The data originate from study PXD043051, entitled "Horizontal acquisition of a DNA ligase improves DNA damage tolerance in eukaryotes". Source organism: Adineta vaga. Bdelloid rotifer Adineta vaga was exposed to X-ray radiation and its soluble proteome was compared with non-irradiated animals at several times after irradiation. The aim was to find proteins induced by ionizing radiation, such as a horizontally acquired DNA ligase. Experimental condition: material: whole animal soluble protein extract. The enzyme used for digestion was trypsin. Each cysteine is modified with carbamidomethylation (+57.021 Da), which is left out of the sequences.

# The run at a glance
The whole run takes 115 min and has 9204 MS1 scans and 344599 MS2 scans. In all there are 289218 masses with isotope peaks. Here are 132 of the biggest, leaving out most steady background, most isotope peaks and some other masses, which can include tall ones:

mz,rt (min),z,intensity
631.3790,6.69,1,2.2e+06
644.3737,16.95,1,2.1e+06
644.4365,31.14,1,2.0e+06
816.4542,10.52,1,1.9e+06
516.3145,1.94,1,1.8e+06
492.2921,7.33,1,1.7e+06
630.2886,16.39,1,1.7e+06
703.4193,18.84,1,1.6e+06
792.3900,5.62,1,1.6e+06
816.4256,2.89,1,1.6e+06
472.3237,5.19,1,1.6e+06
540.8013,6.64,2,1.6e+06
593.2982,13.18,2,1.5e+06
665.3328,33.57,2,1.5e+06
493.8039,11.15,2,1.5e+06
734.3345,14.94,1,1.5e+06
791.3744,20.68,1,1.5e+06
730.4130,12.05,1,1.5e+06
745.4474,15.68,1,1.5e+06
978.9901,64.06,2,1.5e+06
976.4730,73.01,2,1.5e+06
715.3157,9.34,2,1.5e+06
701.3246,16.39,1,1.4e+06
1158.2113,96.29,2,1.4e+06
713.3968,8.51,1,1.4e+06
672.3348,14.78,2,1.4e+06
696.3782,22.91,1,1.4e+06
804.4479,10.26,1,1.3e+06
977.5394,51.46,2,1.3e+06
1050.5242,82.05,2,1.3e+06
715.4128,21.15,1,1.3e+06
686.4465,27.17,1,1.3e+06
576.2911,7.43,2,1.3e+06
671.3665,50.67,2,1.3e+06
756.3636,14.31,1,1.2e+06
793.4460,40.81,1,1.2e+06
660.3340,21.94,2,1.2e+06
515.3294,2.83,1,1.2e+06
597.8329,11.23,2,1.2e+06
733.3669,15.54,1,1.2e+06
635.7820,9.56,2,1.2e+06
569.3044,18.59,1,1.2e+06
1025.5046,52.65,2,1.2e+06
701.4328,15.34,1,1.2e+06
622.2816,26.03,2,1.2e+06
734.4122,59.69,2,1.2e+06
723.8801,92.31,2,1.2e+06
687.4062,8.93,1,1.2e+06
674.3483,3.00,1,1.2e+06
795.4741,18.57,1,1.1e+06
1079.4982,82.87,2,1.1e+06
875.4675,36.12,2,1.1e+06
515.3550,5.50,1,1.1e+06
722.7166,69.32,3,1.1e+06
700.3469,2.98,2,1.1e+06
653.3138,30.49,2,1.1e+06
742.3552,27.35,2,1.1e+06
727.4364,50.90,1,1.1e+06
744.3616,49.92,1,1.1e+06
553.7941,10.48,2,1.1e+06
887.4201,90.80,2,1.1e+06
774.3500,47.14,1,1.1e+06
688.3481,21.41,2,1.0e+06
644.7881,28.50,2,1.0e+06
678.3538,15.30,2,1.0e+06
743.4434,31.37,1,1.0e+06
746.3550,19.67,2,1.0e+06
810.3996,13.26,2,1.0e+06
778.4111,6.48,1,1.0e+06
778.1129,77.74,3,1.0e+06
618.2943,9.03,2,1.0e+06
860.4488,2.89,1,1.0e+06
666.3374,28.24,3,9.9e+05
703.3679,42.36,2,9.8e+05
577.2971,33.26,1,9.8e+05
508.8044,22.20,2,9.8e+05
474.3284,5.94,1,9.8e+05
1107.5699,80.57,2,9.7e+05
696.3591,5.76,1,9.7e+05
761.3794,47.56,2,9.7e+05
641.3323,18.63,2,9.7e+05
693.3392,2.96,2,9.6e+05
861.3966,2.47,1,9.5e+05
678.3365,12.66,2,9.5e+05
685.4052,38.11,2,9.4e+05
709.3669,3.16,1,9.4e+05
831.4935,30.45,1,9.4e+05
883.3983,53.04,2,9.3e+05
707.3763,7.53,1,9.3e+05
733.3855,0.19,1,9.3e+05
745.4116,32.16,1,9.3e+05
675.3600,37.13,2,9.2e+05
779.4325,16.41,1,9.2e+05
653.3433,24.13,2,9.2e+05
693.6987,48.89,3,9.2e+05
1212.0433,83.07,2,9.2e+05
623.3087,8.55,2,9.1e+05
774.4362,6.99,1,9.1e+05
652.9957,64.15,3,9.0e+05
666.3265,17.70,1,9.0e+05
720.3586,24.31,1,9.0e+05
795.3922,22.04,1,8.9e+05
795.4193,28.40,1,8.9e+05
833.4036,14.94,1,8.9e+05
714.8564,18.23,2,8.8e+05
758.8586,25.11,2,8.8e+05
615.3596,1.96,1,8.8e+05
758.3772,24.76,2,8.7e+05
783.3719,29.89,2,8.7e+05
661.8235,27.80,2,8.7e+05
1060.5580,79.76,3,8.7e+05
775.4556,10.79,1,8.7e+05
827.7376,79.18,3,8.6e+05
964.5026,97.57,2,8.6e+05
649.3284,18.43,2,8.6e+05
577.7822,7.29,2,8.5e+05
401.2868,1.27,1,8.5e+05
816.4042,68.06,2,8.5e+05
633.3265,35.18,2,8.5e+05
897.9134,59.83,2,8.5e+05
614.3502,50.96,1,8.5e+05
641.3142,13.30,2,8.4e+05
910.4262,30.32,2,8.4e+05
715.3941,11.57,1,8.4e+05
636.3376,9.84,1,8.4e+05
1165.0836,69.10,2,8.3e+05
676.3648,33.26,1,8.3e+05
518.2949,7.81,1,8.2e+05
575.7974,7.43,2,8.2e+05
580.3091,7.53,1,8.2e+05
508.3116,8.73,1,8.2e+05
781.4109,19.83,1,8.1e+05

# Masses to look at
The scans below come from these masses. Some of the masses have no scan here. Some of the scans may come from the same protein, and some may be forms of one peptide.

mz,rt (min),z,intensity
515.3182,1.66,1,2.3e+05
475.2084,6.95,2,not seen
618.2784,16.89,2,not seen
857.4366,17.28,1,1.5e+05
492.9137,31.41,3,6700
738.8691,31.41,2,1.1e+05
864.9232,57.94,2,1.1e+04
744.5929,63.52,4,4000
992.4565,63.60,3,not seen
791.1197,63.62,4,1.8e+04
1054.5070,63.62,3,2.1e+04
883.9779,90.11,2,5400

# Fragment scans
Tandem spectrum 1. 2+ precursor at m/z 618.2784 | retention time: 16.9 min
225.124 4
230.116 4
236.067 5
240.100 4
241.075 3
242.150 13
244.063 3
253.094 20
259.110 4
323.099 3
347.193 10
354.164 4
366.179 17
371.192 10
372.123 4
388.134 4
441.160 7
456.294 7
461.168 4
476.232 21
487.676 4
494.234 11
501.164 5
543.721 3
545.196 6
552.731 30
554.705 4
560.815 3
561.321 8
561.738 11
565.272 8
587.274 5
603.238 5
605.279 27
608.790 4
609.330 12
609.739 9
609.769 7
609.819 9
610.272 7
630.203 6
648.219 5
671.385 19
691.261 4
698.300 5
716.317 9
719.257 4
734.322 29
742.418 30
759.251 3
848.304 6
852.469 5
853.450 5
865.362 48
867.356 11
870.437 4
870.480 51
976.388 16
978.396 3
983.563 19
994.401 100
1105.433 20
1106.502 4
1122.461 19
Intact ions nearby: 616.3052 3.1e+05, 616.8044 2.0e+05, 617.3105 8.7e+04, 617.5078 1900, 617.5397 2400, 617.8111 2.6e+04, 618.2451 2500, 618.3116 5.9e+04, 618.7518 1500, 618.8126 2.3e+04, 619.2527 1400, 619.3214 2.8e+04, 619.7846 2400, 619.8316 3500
What each peak is:
y8+ 994.40
y7+ 865.36
y9-H2O++ 552.73
y6+ 734.32
y5+ 605.28
y4+ 476.23
y9-NH3+ 1105.43
y9+ 1122.46
y8-H2O+ 976.39
b2+ 242.15
y9++ 561.74
b3+ 371.19
y3+ 347.19
y6-H2O+ 716.32
precursor-NH3++ isotope 610.27
precursor-NH3++ 609.77
y5-H2O+ 587.27
b2-NH3+ 225.12
b3-NH3+ 354.16
int. EEE 388.13
Top hit: IQEMEEEAEK
Conf.: almost certain

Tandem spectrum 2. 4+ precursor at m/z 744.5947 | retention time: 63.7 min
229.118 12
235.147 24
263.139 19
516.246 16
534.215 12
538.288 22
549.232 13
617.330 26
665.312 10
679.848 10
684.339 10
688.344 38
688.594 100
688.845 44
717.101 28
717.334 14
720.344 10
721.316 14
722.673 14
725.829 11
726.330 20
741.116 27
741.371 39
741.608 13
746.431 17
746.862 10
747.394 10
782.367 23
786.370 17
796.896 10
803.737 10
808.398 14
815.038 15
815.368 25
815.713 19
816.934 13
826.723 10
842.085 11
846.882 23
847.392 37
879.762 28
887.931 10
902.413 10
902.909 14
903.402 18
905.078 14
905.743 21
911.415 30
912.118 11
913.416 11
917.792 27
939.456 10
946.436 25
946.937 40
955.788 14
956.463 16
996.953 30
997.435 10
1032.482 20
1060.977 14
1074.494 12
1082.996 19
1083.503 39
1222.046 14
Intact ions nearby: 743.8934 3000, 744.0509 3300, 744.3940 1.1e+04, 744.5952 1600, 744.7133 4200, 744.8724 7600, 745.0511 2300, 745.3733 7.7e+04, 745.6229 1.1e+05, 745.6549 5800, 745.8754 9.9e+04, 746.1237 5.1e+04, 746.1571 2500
What each peak is:
y16++ isotope 946.94
y19++ isotope 1083.50
y17++ 996.95
y16++ 946.44
y21+++ isotope 815.37
a2+ 235.15
y14++ 846.88
y13++ 782.37
y18++ 1032.48
y19++ 1083.00
b2+ 263.14
y7+ 786.37
b5-NH3+ 516.25
y21+++ 815.04
y24+++ 905.08
y15-NH3++ isotope 902.91
y21++ 1222.05
y19-NH3++ 1074.49
y12++ 725.83
y15-NH3++ 902.41
Top hit: YVGNVDYTATAQELENHFHGCGSIHR
Conf.: highly likely

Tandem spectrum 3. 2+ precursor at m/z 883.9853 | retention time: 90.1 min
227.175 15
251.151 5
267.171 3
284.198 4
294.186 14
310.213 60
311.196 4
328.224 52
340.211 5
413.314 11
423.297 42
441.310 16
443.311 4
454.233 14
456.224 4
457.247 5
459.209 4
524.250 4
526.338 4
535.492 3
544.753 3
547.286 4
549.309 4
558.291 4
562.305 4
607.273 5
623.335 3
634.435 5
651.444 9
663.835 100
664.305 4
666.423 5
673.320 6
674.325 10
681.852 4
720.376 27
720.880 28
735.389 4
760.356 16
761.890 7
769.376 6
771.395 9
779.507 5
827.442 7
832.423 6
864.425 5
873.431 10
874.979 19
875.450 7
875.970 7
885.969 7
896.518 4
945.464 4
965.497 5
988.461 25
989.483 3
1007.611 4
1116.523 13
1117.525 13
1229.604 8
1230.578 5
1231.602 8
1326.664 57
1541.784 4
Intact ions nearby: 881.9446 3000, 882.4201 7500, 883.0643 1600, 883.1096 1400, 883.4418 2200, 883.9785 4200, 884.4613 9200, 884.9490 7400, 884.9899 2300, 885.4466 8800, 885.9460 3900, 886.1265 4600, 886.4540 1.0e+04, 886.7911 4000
What each peak is:
y11++ 663.84
b3-H2O+ 310.21
y11+ 1326.66
b3+ 328.22
b4-H2O+ 423.30
y12++ isotope 720.88
y12++ 720.38
y8+ 988.46
precursor-H2O++ 874.98
b4+ 441.31
y6+ 760.36
b2+ 227.18
int. PLQD 454.23
y2+ 294.19
y9+ isotope 1117.53
y9+ 1116.52
a4+ 413.31
y7+ 873.43
b6+ 651.44
y10+ 1229.60
y14++ 827.44
y13-H2O++ 761.89
y5+ 673.32
y3+ 457.25
b7+ 779.51
b9+ 1007.61
y4+ 558.29
Top hit: LLTLPLQDISDTYFK
Conf.: almost certain

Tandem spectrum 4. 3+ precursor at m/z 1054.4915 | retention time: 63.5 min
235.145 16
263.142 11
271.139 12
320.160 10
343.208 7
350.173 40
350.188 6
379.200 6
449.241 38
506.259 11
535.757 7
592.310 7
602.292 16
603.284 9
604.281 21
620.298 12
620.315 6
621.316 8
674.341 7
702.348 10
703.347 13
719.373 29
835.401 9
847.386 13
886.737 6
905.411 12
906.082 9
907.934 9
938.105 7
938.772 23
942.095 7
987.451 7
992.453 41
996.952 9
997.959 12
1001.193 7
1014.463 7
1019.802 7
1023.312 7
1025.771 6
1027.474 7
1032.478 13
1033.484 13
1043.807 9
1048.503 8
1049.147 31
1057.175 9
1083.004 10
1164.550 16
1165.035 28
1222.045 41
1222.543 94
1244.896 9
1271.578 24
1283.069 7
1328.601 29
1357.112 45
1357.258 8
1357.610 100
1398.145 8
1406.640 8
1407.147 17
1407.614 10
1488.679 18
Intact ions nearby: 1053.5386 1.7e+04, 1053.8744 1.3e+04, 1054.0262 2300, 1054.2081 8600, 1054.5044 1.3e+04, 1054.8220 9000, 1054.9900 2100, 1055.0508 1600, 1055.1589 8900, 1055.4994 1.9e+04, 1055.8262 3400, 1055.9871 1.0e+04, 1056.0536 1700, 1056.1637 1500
Against scan 2, this peptide measures about 186.10 Da heavier. The peaks in common include that scan's y17++, y18++, y19++ and y21++. Shifted by that mass: scan 2's b2+ to 449.24 (b4+ here).
What each peak is:
y24++ isotope 1357.61
y21++ isotope 1222.54
y24++ 1357.11
y21++ 1222.05
y26+++ 992.45
b3+ 350.17
b4+ 449.24
b7+ 719.37
y23++ 1328.60
y22++ 1271.58
y10++ 604.28
y25++ isotope 1407.15
b6-H2O+ 602.29
y20++ 1164.55
y18++ 1032.48
b6+ 620.30
y8-H2O+ 905.41
int. VGN 271.14
b5+ 506.26
b7-NH3+ 702.35
y19++ 1083.00
int. YVG 320.16
y17++ 996.95
b6-NH3+ 603.28
precursor-H2O+++ 1048.50
y25-NH3++ 1398.15
y25++ 1406.64
y9++ 535.76
y25+++ 938.11
a6+ 592.31
Top hit: SVYVGNVDYTATAQELENHFHGCGSIHR
Conf.: highly likely

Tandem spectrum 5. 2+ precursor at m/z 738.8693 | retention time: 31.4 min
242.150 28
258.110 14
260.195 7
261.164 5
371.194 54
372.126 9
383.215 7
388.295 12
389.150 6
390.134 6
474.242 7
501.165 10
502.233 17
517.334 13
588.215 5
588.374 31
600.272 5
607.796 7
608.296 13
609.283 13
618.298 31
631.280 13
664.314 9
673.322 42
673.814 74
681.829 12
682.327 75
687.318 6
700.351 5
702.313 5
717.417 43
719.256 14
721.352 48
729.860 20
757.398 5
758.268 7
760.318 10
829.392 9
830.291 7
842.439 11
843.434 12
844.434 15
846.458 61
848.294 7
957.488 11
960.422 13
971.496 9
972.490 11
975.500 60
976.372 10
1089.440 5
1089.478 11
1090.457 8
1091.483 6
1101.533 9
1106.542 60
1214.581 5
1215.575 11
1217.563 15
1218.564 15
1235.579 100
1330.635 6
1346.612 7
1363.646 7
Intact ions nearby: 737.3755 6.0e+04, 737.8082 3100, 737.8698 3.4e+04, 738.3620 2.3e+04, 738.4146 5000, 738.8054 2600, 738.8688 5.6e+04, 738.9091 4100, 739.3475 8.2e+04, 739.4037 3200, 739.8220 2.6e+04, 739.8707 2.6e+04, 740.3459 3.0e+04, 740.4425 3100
Against scan 1, this peptide measures about 241.18 Da heavier. The peaks in common include scan 1's b2+ and b3+. Moved by the same mass: that scan's y3+ to 588.37 (y5+ here), y4+ to 717.42 (y6+ here), y5+ to 846.46 (y7+ here), y6+ to 975.50 (y8+ here), y7+ to 1106.54 (y9+ here).
What each peak is:
y10+ 1235.58
y11++ 682.33
y11-NH3++ 673.81
y7+ 846.46
y8+ 975.50
y9+ 1106.54
b3+ 371.19
y6+ 717.42
y11-H2O++ 673.32
y5+ 588.37
y10++ 618.30
b2+ 242.15
precursor-H2O++ 729.86
b4+ 502.23
y10-NH3+ 1218.56
y10-H2O+ 1217.56
int. QE 258.11
b5+ 631.28
y4+ 517.33
y3+ 388.30
y8-H2O+ 957.49
b6+ 760.32
int. EME-H2O 372.13
y2+ 260.20
a4+ 474.24
y11-NH3+ 1346.61
y11+ 1363.65
b11+ 1330.64
int. EME 390.13
int. QEM 389.15
b9+ 1089.44
b10-H2O++ 600.27
Top hit: IQEMEEEAEKLK
Conf.: almost certain

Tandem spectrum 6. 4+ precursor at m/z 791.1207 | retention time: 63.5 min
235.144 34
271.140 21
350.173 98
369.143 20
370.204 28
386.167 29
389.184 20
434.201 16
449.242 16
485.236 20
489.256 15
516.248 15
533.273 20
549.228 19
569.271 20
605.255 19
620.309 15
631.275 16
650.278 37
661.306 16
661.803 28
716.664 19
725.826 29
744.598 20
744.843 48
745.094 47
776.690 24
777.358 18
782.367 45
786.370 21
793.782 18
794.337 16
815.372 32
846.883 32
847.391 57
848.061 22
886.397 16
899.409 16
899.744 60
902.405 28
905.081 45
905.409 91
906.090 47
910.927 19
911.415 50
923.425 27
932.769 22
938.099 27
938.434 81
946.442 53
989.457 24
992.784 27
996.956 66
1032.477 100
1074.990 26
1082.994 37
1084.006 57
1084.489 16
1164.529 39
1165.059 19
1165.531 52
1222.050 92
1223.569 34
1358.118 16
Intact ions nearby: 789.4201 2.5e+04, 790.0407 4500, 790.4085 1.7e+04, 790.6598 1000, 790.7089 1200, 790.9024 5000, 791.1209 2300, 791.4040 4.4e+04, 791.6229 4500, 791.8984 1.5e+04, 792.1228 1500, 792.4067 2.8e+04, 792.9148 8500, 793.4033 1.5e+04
The same neutral mass as scan 4, in a different charge state and at about the same time. The peaks in common include scan 4's b4+, b6+, y17++, y18++, y19++, y20++, y21++ and y25+++.
What each peak is:
y18++ 1032.48
b3+ 350.17
y21++ 1222.05
y8-H2O+ 905.41
y25+++ isotope 938.43
y17++ 996.96
y14++ isotope 847.39
y16++ 946.44
y26++++ isotope 744.84
y26++++ 2nd isotope 745.09
y13++ 782.37
y24+++ 905.08
y20++ 1164.53
y19++ 1082.99
y14++ 846.88
int. GNVD 386.17
y12++ 725.83
y15-NH3++ 902.41
y8+ 923.43
y25+++ 938.10
y20+++ 776.69
y22+++ 848.06
y7+ 786.37
int. VGN 271.14
y26++++ 744.60
y15++ 910.93
b4+ 449.24
y11++ 661.31
int. YVGN 434.20
b6+ 620.31
Top hit: SVYVGNVDYTATAQELENHFHGCGSIHR
Conf.: almost certain

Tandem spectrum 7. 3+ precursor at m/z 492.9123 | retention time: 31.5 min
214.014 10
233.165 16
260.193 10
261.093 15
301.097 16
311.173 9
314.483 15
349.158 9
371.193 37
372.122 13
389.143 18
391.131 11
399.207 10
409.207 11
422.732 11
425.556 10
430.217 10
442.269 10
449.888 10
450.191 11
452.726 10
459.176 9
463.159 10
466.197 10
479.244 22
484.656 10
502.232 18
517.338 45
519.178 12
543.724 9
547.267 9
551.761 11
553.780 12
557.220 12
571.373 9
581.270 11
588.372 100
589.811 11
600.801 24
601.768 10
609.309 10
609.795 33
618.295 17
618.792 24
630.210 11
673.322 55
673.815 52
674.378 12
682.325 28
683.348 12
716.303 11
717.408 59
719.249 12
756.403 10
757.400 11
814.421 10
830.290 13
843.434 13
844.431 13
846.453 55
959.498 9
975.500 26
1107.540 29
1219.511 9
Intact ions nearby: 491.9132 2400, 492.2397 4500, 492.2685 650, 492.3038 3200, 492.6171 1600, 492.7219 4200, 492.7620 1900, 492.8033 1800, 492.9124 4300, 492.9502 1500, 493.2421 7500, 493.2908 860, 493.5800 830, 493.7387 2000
Same neutral mass as scan 5, in a different charge state and at about the same time. The peaks in common include that scan's y2+, y4+, y5+, y6+, y7+, y8+, y10++ and y11++.
What each peak is:
y5+ 588.37
y6+ 717.41
y11-H2O++ 673.32
y7+ 846.45
y11-NH3++ 673.82
y4+ 517.34
b3+ 371.19
y11++ 682.33
y8+ 975.50
y10++ isotope 618.79
y8-H2O++ 479.24
b4+ 502.23
y10++ 618.30
int. EM 261.09
int. EMEE 519.18
y9++ 553.78
int. AEKL 442.27
y2+ 260.19
int. EEEA 459.18
Top hit: IQEMEEEAEKLK
Conf.: almost certain

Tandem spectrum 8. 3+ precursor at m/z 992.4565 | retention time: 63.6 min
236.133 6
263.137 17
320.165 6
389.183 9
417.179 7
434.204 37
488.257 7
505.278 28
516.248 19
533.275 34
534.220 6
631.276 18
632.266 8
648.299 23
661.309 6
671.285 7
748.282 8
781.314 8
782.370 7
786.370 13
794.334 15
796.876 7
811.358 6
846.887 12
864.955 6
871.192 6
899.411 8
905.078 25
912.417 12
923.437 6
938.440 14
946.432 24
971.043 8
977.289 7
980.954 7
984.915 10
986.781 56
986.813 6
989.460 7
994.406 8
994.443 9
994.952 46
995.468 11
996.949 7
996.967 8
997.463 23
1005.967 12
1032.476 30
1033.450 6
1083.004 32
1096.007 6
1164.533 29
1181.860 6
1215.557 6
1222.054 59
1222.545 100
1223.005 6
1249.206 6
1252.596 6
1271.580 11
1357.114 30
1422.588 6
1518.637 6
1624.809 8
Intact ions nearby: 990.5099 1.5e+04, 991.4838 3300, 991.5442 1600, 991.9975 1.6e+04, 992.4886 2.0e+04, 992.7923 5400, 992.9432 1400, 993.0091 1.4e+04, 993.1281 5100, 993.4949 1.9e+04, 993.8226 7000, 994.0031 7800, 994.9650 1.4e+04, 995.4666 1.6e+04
Same neutral mass as scan 2, in a different charge state and at about the same time. The peaks in common include that scan's y13++, y14++, y16++, y17++, y18++, y19++, y21++ and y24+++.
What each peak is:
y21++ 1222.05
precursor-NH3+++ 986.78
b4+ 434.20
b5+ 533.28
y19++ 1083.00
y24++ 1357.11
y18++ 1032.48
y20++ 1164.53
a5+ 505.28
y24+++ 905.08
y16++ 946.43
b6+ 648.30
b5-NH3+ 516.25
b6-NH3+ 631.28
b2+ 263.14
b7-NH3+ 794.33
y7+ 786.37
y14++ 846.89
b8+ 912.42
y22++ 1271.58
y17++ 996.97
y13++ 782.37
b4-NH3+ 417.18
b7+ 811.36
y8+ 923.44
y11++ 661.31
b3+ 320.17
Top hit: YVGNVDYTATAQELENHFHGCGSIHR
Conf.: almost certain

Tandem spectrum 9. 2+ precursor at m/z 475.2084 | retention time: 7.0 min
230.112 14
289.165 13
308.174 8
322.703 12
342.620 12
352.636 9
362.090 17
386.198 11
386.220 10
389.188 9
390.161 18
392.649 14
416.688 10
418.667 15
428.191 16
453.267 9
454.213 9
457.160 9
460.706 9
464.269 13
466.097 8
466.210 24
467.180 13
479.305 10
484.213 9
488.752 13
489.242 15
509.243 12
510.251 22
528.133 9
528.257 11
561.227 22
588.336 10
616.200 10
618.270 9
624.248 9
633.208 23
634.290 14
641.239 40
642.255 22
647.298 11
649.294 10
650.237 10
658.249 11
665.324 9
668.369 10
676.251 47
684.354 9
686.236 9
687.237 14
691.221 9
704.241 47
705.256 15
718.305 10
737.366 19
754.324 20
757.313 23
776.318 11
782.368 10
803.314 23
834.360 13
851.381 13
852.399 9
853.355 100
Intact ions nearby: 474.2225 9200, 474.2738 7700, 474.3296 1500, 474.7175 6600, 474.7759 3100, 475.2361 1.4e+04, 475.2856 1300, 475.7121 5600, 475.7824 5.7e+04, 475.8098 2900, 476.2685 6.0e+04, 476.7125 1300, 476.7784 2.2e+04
What each peak is: none
Top hit: none found

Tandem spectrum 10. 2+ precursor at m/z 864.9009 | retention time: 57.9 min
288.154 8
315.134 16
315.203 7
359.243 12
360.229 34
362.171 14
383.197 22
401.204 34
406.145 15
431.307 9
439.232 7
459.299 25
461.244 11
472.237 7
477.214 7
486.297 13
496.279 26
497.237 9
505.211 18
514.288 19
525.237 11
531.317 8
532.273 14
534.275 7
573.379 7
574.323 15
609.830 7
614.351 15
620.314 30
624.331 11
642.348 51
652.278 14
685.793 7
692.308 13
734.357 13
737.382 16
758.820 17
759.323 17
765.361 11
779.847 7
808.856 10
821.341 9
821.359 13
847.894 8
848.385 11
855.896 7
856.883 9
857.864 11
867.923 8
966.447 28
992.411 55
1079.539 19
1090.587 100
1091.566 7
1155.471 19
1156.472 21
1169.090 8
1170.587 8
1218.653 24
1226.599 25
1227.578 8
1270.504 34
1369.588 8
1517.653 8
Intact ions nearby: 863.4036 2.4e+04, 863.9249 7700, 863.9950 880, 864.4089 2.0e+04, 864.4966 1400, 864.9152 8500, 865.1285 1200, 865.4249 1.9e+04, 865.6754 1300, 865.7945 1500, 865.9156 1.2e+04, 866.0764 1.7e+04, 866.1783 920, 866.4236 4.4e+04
What each peak is:
y8+ 992.41
b3+ 360.23
y10+ 1270.50
b4+ 459.30
y9+ isotope 1156.47
y9+ 1155.47
y12++ isotope 759.32
y12++ 758.82
b6+ 737.38
b5+ 574.32
y4+ 532.27
int. FVD 362.17
y5+ 692.31
int. FVDY 525.24
y6+ 821.34
y11+ 1369.59
precursor-H2O++ 855.90
Top hit: IVFVDYGNECDIER
Conf.: almost certain

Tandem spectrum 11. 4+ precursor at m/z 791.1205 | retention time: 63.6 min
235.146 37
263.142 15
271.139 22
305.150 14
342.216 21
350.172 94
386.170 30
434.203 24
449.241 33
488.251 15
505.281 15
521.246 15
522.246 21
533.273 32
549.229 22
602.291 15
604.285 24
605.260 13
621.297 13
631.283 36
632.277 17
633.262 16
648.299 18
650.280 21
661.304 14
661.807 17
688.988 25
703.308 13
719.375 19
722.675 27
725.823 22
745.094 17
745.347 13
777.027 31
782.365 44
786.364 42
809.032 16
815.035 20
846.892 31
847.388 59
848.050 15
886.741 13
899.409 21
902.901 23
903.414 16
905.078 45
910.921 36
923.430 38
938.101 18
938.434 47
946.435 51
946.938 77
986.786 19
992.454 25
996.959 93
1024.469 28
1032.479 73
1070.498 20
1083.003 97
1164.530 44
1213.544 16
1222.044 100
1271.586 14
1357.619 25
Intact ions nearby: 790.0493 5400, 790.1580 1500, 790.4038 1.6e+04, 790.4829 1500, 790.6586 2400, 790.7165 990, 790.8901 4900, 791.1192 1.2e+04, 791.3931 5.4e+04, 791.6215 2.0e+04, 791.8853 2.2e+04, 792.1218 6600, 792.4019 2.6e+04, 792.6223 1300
Same neutral mass as scan 4, at another charge and at about the same time. Shared peaks include that scan's y17++, y18++, y19++, y20++, y21++, y22++, y25+++ and y26+++.
What each peak is:
y21++ 1222.04
y19++ 1083.00
b3+ 350.17
y17++ 996.96
y16++ isotope 946.94
y18++ 1032.48
y14++ isotope 847.39
y16++ 946.44
y25+++ isotope 938.43
y24+++ 905.08
y20++ 1164.53
y13++ 782.37
y7+ 786.36
y8+ 923.43
int. VY-CO 235.15
y15++ 910.92
b4+ 449.24
y14++ 846.89
int. GNVD 386.17
y26+++ 992.45
y10++ 604.29
int. YVGN 434.20
y12++ 725.82
int. VGN 271.14
y9+ 1070.50
y21+++ 815.04
b7+ 719.38
y25+++ 938.10
y11++ isotope 661.81
y21-NH3++ 1213.54
int. VY 263.14
b6-H2O+ 602.29
y22+++ 848.05
b5-H2O+ 488.25
y22++ 1271.59
y11++ 661.30
Top hit: SVYVGNVDYTATAQELENHFHGCGSIHR
Conf.: almost certain

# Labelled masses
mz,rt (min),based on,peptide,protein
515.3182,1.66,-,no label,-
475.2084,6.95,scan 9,no label,-
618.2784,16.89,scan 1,IQEMEEEAEK,RRM domain-containing protein (A0A813N1D3)
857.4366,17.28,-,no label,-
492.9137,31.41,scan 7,IQEMEEEAEKLK,RRM domain-containing protein (A0A813N1D3)
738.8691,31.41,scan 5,IQEMEEEAEKLK,RRM domain-containing protein (A0A813N1D3)
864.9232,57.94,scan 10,IVFVDYGNECDIER,Tudor domain-containing protein (A0A814Q844)
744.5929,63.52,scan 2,YVGNVDYTATAQELENHFHGCGSIHR,RRM domain-containing protein (A0A813N1D3)
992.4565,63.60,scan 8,YVGNVDYTATAQELENHFHGCGSIHR,RRM domain-containing protein (A0A813N1D3)
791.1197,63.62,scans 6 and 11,SVYVGNVDYTATAQELENHFHGCGSIHR,RRM domain-containing protein (A0A813N1D3)
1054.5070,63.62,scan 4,SVYVGNVDYTATAQELENHFHGCGSIHR,RRM domain-containing protein (A0A813N1D3)
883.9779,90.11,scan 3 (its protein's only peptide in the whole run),LLTLPLQDISDTYFK,Uncharacterized protein (A0A814K0J7) (rests on one peptide)

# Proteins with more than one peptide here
- Scans 1, 2, 4, 5, 6, 7, 8 and 11: 4 peptides of RRM domain-containing protein (EDS130_LOCUS1219, A0A813N1D3, Adineta ricciae). These scans cover residues 53-64 and 98-125 of its 234 residues.